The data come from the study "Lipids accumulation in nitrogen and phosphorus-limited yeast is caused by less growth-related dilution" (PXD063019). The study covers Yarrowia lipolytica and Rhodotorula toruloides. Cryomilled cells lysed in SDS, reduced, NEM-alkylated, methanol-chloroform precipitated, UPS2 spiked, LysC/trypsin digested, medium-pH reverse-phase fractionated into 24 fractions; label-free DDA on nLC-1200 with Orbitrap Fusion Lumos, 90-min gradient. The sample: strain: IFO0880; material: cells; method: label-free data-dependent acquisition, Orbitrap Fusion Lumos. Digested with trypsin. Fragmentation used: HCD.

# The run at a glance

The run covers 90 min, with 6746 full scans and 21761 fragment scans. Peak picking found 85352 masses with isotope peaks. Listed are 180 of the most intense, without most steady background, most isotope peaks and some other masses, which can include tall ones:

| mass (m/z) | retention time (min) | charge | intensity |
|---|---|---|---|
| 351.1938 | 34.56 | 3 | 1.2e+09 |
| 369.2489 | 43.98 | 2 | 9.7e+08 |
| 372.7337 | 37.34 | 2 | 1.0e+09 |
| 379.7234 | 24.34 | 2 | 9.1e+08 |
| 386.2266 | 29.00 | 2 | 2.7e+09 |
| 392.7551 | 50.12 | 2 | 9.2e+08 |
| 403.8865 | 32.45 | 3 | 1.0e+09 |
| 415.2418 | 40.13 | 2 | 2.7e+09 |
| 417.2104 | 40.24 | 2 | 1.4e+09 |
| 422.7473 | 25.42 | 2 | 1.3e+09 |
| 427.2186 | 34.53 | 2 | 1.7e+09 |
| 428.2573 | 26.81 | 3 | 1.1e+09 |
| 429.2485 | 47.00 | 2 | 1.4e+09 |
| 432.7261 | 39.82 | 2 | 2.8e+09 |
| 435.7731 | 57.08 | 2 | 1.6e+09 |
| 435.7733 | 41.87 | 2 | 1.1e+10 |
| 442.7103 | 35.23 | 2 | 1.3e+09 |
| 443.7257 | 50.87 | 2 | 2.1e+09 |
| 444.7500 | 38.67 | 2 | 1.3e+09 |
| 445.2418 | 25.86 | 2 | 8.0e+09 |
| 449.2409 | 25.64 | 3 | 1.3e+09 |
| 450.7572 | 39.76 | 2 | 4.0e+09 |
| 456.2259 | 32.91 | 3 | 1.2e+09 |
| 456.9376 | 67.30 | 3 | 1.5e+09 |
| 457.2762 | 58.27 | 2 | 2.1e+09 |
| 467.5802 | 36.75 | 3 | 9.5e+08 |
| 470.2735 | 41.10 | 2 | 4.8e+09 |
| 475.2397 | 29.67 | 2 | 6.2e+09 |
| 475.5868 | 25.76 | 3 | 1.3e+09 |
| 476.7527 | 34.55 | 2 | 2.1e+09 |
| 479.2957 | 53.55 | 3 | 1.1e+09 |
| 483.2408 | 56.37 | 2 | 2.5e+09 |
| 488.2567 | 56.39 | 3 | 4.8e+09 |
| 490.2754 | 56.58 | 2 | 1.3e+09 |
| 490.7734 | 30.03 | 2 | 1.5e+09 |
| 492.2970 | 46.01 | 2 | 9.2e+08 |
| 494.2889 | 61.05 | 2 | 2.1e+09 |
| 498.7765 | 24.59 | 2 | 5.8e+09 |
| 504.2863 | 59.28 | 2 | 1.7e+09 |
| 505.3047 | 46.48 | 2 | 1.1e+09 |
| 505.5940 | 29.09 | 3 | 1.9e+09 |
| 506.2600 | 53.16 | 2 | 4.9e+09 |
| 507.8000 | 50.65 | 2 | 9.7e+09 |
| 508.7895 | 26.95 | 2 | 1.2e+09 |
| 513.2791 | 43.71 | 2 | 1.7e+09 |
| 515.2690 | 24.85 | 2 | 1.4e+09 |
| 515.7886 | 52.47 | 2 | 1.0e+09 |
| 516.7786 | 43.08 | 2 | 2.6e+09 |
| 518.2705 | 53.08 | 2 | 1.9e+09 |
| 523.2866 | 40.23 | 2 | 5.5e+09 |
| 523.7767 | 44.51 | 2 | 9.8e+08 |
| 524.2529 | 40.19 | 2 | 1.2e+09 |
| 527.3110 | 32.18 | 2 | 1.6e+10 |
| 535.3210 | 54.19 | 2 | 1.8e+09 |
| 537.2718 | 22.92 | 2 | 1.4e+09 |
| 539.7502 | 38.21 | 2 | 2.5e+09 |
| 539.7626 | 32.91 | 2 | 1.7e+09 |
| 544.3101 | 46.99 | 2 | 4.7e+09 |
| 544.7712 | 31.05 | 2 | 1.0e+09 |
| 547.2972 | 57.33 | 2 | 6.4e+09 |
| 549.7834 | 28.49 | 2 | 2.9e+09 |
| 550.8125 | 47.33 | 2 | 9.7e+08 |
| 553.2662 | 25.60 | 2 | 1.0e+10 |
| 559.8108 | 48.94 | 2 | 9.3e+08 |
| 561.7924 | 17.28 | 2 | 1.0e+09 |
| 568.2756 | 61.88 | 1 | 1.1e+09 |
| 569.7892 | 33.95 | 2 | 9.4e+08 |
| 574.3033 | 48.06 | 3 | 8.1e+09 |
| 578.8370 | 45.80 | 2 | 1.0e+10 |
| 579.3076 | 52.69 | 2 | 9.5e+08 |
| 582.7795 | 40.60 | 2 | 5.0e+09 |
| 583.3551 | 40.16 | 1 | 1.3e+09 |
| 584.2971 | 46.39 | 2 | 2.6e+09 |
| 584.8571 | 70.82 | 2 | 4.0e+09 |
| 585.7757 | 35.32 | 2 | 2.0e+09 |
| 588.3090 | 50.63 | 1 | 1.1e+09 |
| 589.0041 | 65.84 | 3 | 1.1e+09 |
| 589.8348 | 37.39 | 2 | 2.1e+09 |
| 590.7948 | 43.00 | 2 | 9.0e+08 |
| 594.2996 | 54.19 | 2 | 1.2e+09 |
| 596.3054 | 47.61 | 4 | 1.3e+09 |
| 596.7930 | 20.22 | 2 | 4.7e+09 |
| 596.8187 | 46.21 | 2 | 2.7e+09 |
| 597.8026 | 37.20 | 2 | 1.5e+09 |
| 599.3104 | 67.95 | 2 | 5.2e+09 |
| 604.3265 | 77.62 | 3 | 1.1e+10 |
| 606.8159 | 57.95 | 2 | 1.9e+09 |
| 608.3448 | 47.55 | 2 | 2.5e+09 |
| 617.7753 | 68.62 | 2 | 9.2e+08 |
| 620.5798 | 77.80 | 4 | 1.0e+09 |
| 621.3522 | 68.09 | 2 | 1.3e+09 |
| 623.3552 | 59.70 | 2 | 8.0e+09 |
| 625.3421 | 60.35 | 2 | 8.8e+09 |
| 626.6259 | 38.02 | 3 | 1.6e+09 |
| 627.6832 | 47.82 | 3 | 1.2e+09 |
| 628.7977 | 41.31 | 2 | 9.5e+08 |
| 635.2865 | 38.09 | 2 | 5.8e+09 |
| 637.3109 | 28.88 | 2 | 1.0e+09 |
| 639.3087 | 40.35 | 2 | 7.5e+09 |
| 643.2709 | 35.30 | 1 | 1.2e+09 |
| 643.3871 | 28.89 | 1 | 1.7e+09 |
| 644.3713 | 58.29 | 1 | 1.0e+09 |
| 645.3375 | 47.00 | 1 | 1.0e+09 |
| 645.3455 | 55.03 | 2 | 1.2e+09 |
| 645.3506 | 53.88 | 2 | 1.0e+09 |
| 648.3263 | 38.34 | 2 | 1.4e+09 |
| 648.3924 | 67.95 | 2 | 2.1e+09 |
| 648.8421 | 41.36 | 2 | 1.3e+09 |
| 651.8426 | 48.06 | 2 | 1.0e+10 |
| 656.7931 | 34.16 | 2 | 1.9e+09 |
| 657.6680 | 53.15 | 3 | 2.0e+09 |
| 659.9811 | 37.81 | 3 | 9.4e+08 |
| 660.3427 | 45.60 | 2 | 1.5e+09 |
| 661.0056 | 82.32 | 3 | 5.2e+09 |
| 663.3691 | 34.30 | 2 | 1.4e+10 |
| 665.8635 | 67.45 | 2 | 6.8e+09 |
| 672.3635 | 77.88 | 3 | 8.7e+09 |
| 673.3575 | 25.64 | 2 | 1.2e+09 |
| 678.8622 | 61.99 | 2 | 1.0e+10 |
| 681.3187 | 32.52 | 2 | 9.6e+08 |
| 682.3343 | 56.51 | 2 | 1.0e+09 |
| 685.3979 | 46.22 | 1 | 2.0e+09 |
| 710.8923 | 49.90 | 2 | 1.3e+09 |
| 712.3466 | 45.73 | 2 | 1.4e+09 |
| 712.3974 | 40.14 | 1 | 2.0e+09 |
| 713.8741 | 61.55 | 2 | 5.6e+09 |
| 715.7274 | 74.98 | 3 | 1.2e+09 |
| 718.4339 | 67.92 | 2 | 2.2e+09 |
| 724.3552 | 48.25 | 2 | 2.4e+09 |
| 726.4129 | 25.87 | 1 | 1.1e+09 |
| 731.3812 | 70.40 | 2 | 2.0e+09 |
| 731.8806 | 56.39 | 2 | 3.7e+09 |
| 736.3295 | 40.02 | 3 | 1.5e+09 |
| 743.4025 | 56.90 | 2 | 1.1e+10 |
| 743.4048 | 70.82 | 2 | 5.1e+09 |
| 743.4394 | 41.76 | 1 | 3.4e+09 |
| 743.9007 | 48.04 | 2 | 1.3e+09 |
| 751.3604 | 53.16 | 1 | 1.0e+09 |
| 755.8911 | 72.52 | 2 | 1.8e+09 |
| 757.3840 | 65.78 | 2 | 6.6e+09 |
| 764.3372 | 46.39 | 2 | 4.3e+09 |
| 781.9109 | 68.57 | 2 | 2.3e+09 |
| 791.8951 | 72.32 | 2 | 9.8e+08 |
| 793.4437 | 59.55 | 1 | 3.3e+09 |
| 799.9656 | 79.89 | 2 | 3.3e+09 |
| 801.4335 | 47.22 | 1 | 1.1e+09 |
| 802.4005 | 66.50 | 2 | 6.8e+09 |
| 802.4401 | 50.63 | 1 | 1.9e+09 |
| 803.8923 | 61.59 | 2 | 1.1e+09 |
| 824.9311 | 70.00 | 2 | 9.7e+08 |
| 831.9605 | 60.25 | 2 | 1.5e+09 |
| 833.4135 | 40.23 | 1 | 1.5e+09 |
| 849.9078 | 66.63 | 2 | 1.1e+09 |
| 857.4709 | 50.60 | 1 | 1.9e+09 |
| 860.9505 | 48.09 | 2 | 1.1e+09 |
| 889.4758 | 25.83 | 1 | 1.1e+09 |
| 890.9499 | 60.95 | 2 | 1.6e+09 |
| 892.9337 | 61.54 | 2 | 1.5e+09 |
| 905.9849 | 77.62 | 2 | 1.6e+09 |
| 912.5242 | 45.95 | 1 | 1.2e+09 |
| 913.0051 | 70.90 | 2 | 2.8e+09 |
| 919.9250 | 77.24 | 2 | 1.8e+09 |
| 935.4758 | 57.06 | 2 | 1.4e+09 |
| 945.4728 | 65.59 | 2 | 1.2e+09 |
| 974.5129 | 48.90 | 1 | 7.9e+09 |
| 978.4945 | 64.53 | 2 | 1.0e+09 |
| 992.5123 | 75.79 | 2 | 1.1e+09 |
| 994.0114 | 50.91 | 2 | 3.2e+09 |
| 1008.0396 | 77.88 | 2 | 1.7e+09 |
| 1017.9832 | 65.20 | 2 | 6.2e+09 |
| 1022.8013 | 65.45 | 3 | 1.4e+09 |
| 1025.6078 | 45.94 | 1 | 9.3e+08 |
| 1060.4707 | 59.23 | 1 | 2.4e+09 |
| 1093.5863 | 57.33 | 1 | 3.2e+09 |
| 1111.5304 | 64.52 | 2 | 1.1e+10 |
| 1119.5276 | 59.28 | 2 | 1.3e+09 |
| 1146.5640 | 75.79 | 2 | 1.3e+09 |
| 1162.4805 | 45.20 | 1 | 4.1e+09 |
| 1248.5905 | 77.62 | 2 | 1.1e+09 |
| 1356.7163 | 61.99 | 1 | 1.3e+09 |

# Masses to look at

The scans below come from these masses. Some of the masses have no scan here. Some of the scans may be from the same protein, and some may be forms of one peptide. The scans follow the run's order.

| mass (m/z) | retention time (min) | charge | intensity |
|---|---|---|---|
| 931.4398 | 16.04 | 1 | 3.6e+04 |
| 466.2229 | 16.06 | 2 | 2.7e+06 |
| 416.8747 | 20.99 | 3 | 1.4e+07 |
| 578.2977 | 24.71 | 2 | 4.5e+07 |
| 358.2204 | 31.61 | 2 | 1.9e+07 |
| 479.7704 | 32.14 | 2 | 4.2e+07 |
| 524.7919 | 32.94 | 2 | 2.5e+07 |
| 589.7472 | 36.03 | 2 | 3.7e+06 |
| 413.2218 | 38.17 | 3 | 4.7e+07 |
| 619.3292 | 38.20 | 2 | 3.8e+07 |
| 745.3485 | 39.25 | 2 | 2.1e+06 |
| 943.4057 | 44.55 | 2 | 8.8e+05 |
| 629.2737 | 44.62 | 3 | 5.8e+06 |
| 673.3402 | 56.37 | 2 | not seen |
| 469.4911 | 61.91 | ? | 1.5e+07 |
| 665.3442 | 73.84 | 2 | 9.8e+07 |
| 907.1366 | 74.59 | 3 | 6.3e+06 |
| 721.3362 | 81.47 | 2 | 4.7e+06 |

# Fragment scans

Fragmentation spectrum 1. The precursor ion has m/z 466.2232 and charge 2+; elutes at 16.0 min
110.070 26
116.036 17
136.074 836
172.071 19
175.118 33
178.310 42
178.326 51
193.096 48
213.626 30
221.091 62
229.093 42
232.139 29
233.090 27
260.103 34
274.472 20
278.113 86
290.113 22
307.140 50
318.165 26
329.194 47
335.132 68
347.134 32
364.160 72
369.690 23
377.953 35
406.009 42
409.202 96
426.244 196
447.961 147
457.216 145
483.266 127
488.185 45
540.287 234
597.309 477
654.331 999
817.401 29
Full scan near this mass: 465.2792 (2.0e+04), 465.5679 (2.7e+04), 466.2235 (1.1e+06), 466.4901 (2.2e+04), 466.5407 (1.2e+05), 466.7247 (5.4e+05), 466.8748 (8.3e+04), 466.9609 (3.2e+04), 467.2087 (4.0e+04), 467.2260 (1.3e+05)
ID: GGYGGGGPPGR
Probability correct: 99%
Peak assignments: 175.118: y1, 232.139: y2, 329.194: y3, 426.244: y4, 483.266: y5, 540.287: y6, 597.309: y7, 654.331: y8, 409.202: y9(2+), 278.113: b3, 335.132: b4, 260.103: b3-18, 488.185: b7-18, 307.140: a4, 457.216: prec-18(2+), 172.071: GGG internal, 193.096: GY-28 internal, 221.091: GY internal, 229.093: GGGG internal, 136.074: immonium Y

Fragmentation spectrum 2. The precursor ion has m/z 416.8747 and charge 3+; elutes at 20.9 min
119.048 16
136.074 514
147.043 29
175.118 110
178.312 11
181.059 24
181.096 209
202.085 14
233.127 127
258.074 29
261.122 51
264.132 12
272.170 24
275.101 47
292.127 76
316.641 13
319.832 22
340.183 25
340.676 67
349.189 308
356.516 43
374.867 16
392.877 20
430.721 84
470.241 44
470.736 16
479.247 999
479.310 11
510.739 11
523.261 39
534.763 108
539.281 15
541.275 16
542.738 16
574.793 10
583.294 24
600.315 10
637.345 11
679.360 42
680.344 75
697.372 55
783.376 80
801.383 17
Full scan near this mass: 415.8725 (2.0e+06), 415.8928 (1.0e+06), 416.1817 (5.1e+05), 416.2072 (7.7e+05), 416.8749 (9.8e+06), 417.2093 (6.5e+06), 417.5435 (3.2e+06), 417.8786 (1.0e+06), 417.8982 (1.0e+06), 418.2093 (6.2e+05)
ID: YQPYPPRGDR
Probability correct: 99%
Peak assignments: 175.118: y1, 600.315: y5, 697.372: y6, 349.189: y6(2+), 430.721: y7(2+), 479.247: y8(2+), 319.832: y8(3+), 292.127: b2, 583.294: y5-17, 679.360: y6-18, 680.344: y6-17, 340.183: y6-18(2+), 340.676: y6-17(2+), 470.241: y8-18(2+), 470.736: y8-17(2+), 534.763: y9-17(2+), 275.101: b2-17, 264.132: a2, 233.127: PY-28 internal, 261.122: PY internal, 523.261: PPRGD internal, 136.074: immonium Y

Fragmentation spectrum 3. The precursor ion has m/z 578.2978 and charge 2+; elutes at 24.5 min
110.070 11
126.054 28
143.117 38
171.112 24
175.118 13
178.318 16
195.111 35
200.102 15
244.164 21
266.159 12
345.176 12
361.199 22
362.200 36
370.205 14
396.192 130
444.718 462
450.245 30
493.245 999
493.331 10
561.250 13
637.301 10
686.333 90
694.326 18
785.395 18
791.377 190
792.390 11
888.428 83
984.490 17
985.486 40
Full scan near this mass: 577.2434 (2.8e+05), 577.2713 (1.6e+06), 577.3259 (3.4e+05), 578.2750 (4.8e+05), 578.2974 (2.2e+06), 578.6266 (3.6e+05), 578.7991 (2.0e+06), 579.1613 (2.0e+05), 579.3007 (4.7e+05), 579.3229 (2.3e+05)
ID: AVPPPGGGYGGAR
Probability correct: 99%
Peak assignments: 175.118: y1, 637.301: y7, 694.326: y8, 791.377: y9, 396.192: y9(2+), 888.428: y10, 444.718: y10(2+), 985.486: y11, 493.245: y11(2+), 171.112: b2, 143.117: a2, 195.111: PP internal

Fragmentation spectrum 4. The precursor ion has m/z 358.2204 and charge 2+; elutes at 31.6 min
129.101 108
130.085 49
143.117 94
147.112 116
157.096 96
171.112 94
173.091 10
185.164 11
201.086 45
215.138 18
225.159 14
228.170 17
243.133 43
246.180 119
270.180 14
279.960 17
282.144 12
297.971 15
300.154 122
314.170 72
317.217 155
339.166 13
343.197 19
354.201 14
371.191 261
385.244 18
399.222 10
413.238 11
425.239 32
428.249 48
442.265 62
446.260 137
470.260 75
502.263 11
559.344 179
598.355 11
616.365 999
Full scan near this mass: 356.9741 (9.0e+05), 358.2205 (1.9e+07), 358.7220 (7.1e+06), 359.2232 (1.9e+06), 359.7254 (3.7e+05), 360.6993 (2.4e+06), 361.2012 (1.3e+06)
ID: VGLEAVK
Probability correct: 95%
Peak assignments: 147.112: y1, 246.180: y2, 317.217: y3, 446.260: y4, 559.344: y5, 616.365: y6, 157.096: b2, 270.180: b3, 399.222: b4, 470.260: b5, 130.085: y1-17, 228.170: y2-18, 428.249: y4-18, 598.355: y6-18, 129.101: a2, 442.265: a5, 143.117: GL-28 internal, 171.112: GL internal, 173.091: EA-28 internal, 201.086: EA internal, 215.138: LE-28 internal, 243.133: LE internal, 282.144: GLE-18 internal, 300.154: GLE internal, 314.170: LEA internal, 371.191: GLEA internal, 413.238: LEAV internal

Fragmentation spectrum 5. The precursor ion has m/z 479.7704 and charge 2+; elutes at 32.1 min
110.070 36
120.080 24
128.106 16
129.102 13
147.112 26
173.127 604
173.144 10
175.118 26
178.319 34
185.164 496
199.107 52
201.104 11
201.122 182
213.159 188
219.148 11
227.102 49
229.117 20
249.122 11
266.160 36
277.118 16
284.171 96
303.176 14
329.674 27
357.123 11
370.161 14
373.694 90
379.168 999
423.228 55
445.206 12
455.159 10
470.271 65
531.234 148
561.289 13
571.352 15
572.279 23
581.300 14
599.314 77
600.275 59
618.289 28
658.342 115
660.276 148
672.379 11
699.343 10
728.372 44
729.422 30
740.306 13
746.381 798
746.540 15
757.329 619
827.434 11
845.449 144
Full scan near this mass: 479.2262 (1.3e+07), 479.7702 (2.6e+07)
ID: IVFESVHK
Probability correct: 95%
Peak assignments: 147.112: y1, 284.171: y2, 470.271: y4, 599.314: y5, 746.381: y6, 373.694: y6(2+), 845.449: y7, 423.228: y7(2+), 213.159: b2, 129.102: y1-18, 266.160: y2-18, 581.300: y5-18, 728.372: y6-18, 827.434: y7-18, 185.164: a2, 110.070: immonium H, 120.080: immonium F

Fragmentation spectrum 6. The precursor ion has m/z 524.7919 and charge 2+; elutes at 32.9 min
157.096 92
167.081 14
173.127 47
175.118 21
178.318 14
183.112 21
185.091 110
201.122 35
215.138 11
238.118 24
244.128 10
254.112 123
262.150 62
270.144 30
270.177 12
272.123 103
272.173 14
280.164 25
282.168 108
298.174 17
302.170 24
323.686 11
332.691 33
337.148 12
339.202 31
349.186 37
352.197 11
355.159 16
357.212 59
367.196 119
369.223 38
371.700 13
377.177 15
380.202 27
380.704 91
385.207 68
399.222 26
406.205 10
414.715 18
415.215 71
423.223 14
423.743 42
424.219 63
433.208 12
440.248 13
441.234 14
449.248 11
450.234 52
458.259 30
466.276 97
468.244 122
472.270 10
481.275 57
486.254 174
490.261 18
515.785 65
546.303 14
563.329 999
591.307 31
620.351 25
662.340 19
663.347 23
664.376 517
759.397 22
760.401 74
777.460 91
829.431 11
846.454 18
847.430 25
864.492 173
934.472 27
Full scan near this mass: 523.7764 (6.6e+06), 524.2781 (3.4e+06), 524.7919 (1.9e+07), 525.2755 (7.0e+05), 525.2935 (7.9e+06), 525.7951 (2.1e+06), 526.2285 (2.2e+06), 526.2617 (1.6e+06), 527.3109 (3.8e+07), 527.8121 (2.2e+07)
ID: SPSITPPPPR
Probability correct: 99%
Peak assignments: 175.118: y1, 272.173: y2, 369.223: y3, 466.276: y4, 563.329: y5, 282.168: y5(2+), 664.376: y6, 332.691: y6(2+), 777.460: y7, 864.492: y8, 481.275: y9(2+), 185.091: b2, 272.123: b3, 385.207: b4, 486.254: b5, 352.197: y3-17, 449.248: y4-17, 546.303: y5-17, 323.686: y6-18(2+), 423.743: y8-18(2+), 472.270: y9-18(2+), 167.081: b2-18, 254.112: b3-18, 367.196: b4-18, 468.244: b5-18, 759.397: b8-18, 157.096: a2, 244.128: a3, 357.212: a4, 458.259: a5, 515.785: prec-18(2+), 173.127: SI-28 internal, 183.112: SI-18 internal, 201.122: SI internal, 215.138: IT internal, 280.164: PSI-18 internal, 298.174: PSI internal, 302.170: SIT internal, 399.222: PSIT internal

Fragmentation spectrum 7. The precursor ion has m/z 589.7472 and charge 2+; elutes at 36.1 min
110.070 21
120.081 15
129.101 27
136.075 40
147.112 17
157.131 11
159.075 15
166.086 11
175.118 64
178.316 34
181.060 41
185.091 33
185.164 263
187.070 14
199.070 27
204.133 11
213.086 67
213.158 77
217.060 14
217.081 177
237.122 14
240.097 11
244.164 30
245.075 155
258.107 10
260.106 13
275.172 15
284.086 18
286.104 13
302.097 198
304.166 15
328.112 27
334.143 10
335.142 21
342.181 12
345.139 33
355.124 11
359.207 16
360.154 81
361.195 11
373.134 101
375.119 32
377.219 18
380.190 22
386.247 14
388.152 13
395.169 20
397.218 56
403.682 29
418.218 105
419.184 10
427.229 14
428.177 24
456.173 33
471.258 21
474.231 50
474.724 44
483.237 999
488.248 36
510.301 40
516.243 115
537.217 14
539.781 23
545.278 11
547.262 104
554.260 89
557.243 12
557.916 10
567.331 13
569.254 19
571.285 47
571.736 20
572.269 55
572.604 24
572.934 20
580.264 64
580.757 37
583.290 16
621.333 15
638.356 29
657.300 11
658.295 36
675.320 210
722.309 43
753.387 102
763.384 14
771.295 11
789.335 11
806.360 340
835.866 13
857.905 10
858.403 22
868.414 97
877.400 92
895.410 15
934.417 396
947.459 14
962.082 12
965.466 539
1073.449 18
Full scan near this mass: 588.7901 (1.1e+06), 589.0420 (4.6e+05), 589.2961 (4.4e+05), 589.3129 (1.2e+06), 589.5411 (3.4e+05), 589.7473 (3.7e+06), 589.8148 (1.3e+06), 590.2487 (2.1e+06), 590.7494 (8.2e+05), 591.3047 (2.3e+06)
ID: DEGAMQEGWR
Probability correct: 99%
Peak assignments: 175.118: y1, 361.195: y2, 418.218: y3, 547.262: y4, 675.320: y5, 806.360: y6, 403.682: y6(2+), 877.400: y7, 934.417: y8, 245.075: b2, 302.097: b3, 373.134: b4, 657.300: y5-18, 658.295: y5-17, 789.335: y6-17, 395.169: y6-17(2+), 284.086: b3-18, 355.124: b4-18, 217.081: a2, 345.139: a4, 240.097: EGA-18 internal, 258.107: EGA internal, 260.106: GAM internal

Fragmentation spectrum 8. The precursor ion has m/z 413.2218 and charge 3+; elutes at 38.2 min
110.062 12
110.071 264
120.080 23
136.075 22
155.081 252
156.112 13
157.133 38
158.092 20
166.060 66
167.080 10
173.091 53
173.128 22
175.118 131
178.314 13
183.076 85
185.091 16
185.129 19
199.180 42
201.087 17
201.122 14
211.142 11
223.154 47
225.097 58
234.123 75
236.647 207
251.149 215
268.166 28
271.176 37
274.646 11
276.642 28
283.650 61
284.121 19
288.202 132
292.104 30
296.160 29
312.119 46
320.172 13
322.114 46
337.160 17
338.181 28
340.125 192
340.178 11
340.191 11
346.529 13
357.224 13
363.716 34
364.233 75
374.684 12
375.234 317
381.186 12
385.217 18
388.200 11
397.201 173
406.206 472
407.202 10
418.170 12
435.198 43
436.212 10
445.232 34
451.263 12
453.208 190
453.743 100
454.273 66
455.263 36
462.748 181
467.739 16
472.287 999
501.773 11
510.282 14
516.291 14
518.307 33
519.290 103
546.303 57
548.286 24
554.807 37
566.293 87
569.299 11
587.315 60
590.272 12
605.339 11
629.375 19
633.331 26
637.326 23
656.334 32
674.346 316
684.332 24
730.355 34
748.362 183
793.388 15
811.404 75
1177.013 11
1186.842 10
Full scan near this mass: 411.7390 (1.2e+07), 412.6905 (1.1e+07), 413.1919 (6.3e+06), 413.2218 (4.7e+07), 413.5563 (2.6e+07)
ID: EALLHSDPSLR
Probability correct: 99%
Peak assignments: 175.118: y1, 288.202: y2, 375.234: y3, 472.287: y4, 236.647: y4(2+), 587.315: y5, 674.346: y6, 811.404: y7, 406.206: y7(2+), 462.748: y8(2+), 519.290: y9(2+), 346.529: y9(3+), 554.807: y10(2+), 201.087: b2, 158.092: y1-17, 271.176: y2-17, 357.224: y3-18, 454.273: y4-18, 455.263: y4-17, 569.299: y5-18, 656.334: y6-18, 793.388: y7-18, 397.201: y7-18(2+), 453.743: y8-18(2+), 510.282: y9-18(2+), 183.076: b2-18, 296.160: b3-18, 546.303: b5-18, 633.331: b6-18, 748.362: b7-18, 374.684: b7-18(2+), 173.091: a2, 157.133: AL-28 internal, 167.080: PS-18 internal, 173.128: SL-28 internal, 185.091: PS internal, 185.129: AL internal, 201.122: SL internal, 223.154: LH-28 internal, 225.097: HS internal, 251.149: LH internal, 320.172: LHS-18 internal, 322.114: HSD-18 internal, 338.181: LHS internal, 340.125: HSD internal, 364.233: LLH internal, 451.263: LLHS internal, 453.208: LHSD internal, 110.071: immonium H

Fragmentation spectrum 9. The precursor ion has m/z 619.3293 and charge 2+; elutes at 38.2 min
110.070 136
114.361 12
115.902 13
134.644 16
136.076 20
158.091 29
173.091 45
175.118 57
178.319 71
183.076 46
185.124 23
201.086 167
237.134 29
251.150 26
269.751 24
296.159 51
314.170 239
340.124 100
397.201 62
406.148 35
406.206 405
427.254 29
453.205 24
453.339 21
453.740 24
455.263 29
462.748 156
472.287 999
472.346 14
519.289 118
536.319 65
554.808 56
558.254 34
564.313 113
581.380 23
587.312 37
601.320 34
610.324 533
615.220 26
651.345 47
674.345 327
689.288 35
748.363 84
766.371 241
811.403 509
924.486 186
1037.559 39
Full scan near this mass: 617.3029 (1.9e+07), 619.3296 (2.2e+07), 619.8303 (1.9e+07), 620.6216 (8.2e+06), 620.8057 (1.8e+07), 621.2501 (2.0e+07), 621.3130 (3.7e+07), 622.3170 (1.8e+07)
Same neutral mass as scan 8, in a different charge state and at about the same time. Recurring here: scan 8's y4, y5, y6, y7, y7(2+), y8(2+), y9(2+) and y10(2+).
ID: EALLHSDPSLR
Probability correct: 99%
Peak assignments: 175.118: y1, 472.287: y4, 587.312: y5, 674.345: y6, 811.403: y7, 406.206: y7(2+), 924.486: y8, 462.748: y8(2+), 519.289: y9(2+), 554.808: y10(2+), 201.086: b2, 314.170: b3, 427.254: b4, 564.313: b5, 651.345: b6, 766.371: b7, 158.091: y1-17, 455.263: y4-17, 397.201: y7-18(2+), 453.740: y8-18(2+), 183.076: b2-18, 296.159: b3-18, 748.363: b7-18, 173.091: a2, 536.319: a5, 610.324: prec-18(2+), 251.150: LH internal, 340.124: HSD internal, 453.205: LHSD internal, 110.070: immonium H

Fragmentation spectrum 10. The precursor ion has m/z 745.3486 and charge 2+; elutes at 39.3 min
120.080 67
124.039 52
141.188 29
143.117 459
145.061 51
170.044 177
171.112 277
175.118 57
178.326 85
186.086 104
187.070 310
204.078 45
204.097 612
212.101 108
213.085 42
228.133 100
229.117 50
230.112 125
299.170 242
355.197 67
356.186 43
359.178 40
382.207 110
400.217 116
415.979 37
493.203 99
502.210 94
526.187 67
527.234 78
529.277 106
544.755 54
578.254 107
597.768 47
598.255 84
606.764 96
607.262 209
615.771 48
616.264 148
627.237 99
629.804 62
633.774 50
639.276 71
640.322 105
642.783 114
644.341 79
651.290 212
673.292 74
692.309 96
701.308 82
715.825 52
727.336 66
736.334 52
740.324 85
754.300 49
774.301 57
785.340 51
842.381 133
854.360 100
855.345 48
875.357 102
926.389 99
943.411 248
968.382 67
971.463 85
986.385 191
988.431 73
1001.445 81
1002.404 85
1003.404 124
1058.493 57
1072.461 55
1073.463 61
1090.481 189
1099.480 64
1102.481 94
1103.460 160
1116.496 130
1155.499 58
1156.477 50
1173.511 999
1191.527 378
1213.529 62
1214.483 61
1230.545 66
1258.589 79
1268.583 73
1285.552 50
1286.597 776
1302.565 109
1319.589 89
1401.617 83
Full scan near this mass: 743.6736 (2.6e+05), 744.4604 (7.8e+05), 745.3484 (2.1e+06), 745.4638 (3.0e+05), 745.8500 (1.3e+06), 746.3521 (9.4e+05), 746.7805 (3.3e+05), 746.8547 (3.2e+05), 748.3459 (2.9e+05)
ID: AVQTFTGHESDINA
Probability correct: 99%
Peak assignments: 204.097: y2, 785.340: y7, 943.411: y9, 1090.481: y10, 1191.527: y11, 1319.589: y12, 171.112: b2, 299.170: b3, 400.217: b4, 971.463: b9, 1058.493: b10, 1173.511: b11, 1286.597: b12, 186.086: y2-18, 187.070: y2-17, 502.210: y5-17, 926.389: y9-17, 1072.461: y10-18, 1073.463: y10-17, 1302.565: y12-17, 651.290: y12-18(2+), 1401.617: y13-17, 701.308: y13-17(2+), 382.207: b4-18, 529.277: b5-18, 1155.499: b11-18, 1156.477: b11-17, 578.254: b11-18(2+), 1268.583: b12-18, 692.309: b13-17(2+), 143.117: a2, 736.334: prec-18(2+), 212.101: QT-18 internal, 228.133: VQ internal, 229.117: DI internal, 230.112: QT internal, 120.080: immonium F

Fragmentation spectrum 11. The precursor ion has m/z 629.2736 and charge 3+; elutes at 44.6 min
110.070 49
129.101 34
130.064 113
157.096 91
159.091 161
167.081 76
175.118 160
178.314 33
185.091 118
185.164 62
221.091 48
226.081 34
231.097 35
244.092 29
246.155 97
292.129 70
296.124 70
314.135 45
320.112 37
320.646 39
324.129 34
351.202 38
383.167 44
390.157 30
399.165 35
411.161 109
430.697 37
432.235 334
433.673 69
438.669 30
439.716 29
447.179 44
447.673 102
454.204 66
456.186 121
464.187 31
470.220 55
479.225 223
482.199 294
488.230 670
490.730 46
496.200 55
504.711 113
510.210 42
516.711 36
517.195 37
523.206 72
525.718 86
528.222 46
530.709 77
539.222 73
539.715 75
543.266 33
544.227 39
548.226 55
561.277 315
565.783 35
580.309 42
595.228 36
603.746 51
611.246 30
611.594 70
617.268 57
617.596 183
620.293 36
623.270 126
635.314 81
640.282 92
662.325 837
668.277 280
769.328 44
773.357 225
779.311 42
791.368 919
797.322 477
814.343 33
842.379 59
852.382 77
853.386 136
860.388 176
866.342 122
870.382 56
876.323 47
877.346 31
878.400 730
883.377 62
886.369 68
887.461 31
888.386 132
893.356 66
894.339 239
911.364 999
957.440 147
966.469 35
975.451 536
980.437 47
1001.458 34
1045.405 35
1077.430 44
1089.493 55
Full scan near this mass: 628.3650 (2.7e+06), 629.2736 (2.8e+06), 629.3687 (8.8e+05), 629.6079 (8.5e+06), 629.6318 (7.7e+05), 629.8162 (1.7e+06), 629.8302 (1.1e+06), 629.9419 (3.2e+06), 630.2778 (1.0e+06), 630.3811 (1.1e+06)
ID: GTDHAWENPSETEWAR
Probability correct: 99%
Peak assignments: 175.118: y1, 246.155: y2, 432.235: y3, 561.277: y4, 662.325: y5, 791.368: y6, 878.400: y7, 975.451: y8, 488.230: y8(2+), 1089.493: y9, 411.161: b4, 482.199: b5, 668.277: b6, 797.322: b7, 399.165: b7(2+), 911.364: b8, 456.186: b8(2+), 504.711: b9(2+), 548.226: b10(2+), 543.266: y4-18, 773.357: y6-18, 860.388: y7-18, 430.697: y7-18(2+), 957.440: y8-18, 479.225: y8-18(2+), 464.187: b5-18, 779.311: b7-18, 390.157: b7-18(2+), 893.356: b8-18, 894.339: b8-17, 447.179: b8-18(2+), 447.673: b8-17(2+), 496.200: b9-17(2+), 1077.430: b10-18, 539.222: b10-18(2+), 539.715: b10-17(2+), 603.746: b11-18(2+), 383.167: a4, 454.204: a5, 640.282: a6, 769.328: a7, 623.270: prec-18(3+), 157.096: PS-28 internal, 167.081: PS-18 internal, 185.091: PS internal, 226.081: EN-18 internal, 231.097: ET internal, 244.092: EN internal, 296.124: PSE-18 internal, 314.135: PSE internal, 324.129: DHA internal, 510.210: DHAW internal, 544.227: PSETE internal, 110.070: immonium H, 159.091: immonium W

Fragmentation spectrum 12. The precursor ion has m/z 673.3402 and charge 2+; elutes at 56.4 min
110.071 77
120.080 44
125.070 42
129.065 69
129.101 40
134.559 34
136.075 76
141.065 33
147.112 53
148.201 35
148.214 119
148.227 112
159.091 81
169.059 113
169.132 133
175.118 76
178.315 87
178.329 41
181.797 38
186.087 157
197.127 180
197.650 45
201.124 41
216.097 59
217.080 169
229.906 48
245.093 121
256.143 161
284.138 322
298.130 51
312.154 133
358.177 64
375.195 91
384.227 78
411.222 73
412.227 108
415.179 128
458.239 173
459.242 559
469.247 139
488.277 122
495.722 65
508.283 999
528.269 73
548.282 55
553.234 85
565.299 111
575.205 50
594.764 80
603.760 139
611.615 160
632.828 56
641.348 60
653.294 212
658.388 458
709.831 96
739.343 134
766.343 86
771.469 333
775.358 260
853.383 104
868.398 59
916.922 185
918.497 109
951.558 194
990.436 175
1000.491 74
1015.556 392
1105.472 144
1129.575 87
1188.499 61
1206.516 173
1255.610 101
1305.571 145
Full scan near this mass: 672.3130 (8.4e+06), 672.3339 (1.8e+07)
ID: TDNPM(+15.99)LGILAER
Probability correct: 99%
Peak assignments: 175.118: y1, 375.195: y3, 488.277: y4, 658.388: y6, 771.469: y7, 918.497: y8, 1015.556: y9, 508.283: y9(2+), 1129.575: y10, 565.299: y10(2+), 217.080: b2, 575.205: b5, 358.177: y3-17, 641.348: y6-17, 951.558: y9-64

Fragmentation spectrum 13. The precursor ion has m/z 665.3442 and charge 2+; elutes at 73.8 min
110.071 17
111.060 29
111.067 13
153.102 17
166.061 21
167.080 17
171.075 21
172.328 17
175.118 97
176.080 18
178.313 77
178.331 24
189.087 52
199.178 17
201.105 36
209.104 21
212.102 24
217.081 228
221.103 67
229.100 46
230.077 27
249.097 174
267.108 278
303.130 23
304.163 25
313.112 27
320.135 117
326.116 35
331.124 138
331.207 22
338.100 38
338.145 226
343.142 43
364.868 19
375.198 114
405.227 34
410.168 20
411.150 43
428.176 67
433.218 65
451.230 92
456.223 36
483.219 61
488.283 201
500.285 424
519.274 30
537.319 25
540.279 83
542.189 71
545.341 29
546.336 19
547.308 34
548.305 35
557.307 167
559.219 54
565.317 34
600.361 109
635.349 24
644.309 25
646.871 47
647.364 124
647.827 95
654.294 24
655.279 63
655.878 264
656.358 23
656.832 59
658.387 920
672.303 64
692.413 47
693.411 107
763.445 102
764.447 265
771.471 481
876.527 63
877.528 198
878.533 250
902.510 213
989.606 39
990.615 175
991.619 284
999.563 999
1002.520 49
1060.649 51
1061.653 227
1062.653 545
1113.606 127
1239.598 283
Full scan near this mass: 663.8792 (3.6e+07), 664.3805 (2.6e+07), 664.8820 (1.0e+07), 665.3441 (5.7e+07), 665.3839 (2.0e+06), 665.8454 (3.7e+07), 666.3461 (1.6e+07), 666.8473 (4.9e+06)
Against scan 12, this peptide measures about 15.99 Da lighter. The peaks in common include that scan's b2, y1, y3, y4, y6 and y7. Shifted by that mass, divided by the ion's charge: scan 12's b5 to 559.219, y8 to 902.510, y9 to 999.563, y9(2+) to 500.285, y10 to 1113.606.
ID: TDNPMLGILAER
Probability correct: 99%
Peak assignments: 175.118: y1, 304.163: y2, 375.198: y3, 488.283: y4, 658.387: y6, 771.471: y7, 902.510: y8, 999.563: y9, 500.285: y9(2+), 1113.606: y10, 557.307: y10(2+), 217.081: b2, 331.124: b3, 428.176: b4, 559.219: b5, 672.303: b6, 548.305: y10-18(2+), 313.112: b3-18, 410.168: b4-18, 411.150: b4-17, 542.189: b5-17, 654.294: b6-18, 655.279: b6-17, 189.087: a2, 303.130: a3, 644.309: a6, 656.832: prec-17(2+), 201.105: PM-28 internal, 212.102: NP internal, 229.100: PM internal, 230.077: DN internal, 343.142: NPM internal, 456.223: NPML internal

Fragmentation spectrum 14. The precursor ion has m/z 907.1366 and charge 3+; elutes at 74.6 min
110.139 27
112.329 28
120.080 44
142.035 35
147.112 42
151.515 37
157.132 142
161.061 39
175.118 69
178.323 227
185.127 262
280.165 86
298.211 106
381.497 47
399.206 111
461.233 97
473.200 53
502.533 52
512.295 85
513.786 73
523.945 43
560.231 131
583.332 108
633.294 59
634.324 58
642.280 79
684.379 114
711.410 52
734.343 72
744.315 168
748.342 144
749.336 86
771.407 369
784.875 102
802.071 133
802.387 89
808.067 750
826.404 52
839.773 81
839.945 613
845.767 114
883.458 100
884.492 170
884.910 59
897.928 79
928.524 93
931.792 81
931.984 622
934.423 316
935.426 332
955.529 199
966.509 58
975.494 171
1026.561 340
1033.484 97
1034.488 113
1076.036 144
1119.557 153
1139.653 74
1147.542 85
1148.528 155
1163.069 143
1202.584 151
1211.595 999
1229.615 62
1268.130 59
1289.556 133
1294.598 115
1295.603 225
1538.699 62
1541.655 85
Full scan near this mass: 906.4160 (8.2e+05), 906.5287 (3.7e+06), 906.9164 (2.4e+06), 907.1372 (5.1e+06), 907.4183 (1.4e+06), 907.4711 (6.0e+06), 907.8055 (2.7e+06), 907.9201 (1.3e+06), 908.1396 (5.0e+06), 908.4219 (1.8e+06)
ID: ALLPSSSNSPSPGPSNSLAALSTAISHR
Probability correct: 99%
Peak assignments: 175.118: y1, 399.206: y3, 512.295: y4, 583.332: y5, 684.379: y6, 771.407: y7, 884.492: y8, 955.529: y9, 1026.561: y10, 513.786: y10(2+), 1139.653: y11, 839.945: y17(2+), 883.458: y18(2+), 931.984: y19(2+), 975.494: y20(2+), 1076.036: y22(2+), 1119.557: y23(2+), 1163.069: y24(2+), 1211.595: y25(2+), 808.067: y25(3+), 1268.130: y26(2+), 185.127: b2, 298.211: b3, 966.509: y20-18(2+), 1202.584: y25-18(2+), 157.132: a2, 473.200: PSSSN internal, 560.231: PSSSNS internal

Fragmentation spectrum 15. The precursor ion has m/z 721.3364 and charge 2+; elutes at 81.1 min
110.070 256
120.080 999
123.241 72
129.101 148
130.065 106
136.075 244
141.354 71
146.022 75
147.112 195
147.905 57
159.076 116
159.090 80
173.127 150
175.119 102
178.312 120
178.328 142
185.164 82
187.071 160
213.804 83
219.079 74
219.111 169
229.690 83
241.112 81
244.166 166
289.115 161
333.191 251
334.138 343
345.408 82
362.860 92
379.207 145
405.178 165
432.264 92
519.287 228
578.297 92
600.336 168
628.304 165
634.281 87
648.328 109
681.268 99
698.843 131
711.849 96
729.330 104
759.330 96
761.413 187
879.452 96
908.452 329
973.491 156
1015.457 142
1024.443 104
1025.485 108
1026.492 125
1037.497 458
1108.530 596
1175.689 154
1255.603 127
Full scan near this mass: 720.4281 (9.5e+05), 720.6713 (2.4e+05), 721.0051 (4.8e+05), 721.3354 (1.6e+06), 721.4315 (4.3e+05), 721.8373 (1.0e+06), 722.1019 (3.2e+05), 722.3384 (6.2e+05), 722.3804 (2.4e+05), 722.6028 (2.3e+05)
ID: DAFAEM(+15.99)LESVWK
Probability correct: 99%
Peak assignments: 147.112: y1, 333.191: y2, 432.264: y3, 519.287: y4, 648.328: y5, 761.413: y6, 908.452: y7, 1037.497: y8, 1108.530: y9, 1255.603: y10, 628.304: y10(2+), 187.071: b2, 334.138: b3, 405.178: b4, 681.268: b6, 129.101: y1-18, 973.491: y8-64, 159.076: a2, 219.111: AF internal, 120.080: immonium F, 159.090: immonium W

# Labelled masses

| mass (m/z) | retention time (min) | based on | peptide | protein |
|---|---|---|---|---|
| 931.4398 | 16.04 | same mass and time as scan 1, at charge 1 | GGYGGGGPPGR | PWI domain-containing protein (A0A2S9ZX10) |
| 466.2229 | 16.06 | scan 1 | GGYGGGGPPGR | PWI domain-containing protein (A0A2S9ZX10) |
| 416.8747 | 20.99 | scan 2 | YQPYPPRGDR | FGENESH: predicted gene_8.281 protein (A0A0K3CJ92) |
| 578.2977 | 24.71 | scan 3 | AVPPPGGGYGGAR | FGENESH: predicted gene_8.281 protein (A0A0K3CJ92) |
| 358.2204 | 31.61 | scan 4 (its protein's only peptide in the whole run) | VGLEAVK | RHTO0S09e03334g1_1 (A0A061B3I3) (rests on one peptide) |
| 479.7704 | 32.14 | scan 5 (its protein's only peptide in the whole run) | IVFESVHK | RNA helicase (A0A0K3C944) (rests on one peptide) |
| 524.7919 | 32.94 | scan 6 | SPSITPPPPR | PWI domain-containing protein (A0A2S9ZX10) |
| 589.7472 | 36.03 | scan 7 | DEGAMQEGWR | BY PROTMAP: gi|342319140|gb|EGU11091.1| putative Clathrin-coated vesicle protein [Rhodotorula glutinis ATCC 204091] (A0A0K3C9Z6) |
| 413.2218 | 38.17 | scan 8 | EALLHSDPSLR | BY PROTMAP: gi|342319140|gb|EGU11091.1| putative Clathrin-coated vesicle protein [Rhodotorula glutinis ATCC 204091] (A0A0K3C9Z6) |
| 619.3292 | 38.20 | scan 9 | EALLHSDPSLR | BY PROTMAP: gi|342319140|gb|EGU11091.1| putative Clathrin-coated vesicle protein [Rhodotorula glutinis ATCC 204091] (A0A0K3C9Z6) |
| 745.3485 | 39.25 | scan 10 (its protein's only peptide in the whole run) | AVQTFTGHESDINA | Heterotrimeric G-protein beta subunit (G-beta, Gpb) (A0A2T0AB34) (rests on one peptide) |
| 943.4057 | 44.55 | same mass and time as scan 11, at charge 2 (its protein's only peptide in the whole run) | GTDHAWENPSETEWAR | RHTO0S06e01772g1_1 (A0A061B353) (rests on one peptide) |
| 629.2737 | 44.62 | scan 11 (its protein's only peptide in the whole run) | GTDHAWENPSETEWAR | RHTO0S06e01772g1_1 (A0A061B353) (rests on one peptide) |
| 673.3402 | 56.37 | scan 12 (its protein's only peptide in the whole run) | TDNPM(+15.99)LGILAER | Uncharacterized protein (A0A0K3CDQ8) (rests on one peptide) |
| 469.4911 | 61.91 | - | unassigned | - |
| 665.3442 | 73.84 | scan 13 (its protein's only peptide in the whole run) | TDNPMLGILAER | Uncharacterized protein (A0A0K3CDQ8) (rests on one peptide) |
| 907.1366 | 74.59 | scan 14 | ALLPSSSNSPSPGPSNSLAALSTAISHR | BY PROTMAP: gi|342319140|gb|EGU11091.1| putative Clathrin-coated vesicle protein [Rhodotorula glutinis ATCC 204091] (A0A0K3C9Z6) |
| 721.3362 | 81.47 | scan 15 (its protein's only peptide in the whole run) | DAFAEM(+15.99)LESVWK | RHTO0S13e00980g1_1 (A0A061B9Y5) (rests on one peptide) |

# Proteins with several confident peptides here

- Scans 1 and 6: 2 peptides of PWI domain-containing protein (AAT19DRAFT_11531, A0A2S9ZX10). These scans cover residues 170-180 and 231-240 of its 414 residues.
- Scans 2 and 3: 2 peptides of FGENESH: predicted gene_8.281 protein (FGENESH: predicted gene_8.281, A0A0K3CJ92). These scans cover residues 405-414 and 469-481 of its 496 residues.
- Scans 7, 8, 9 and 14: 3 peptides of BY PROTMAP: gi|342319140|gb|EGU11091.1| putative Clathrin-coated vesicle protein [Rhodotorula glutinis ATCC 204091] (FGENESH: predicted gene_3.5, A0A0K3C9Z6). These scans cover residues 623-632, 744-771 and 1831-1841 of its 2945 residues.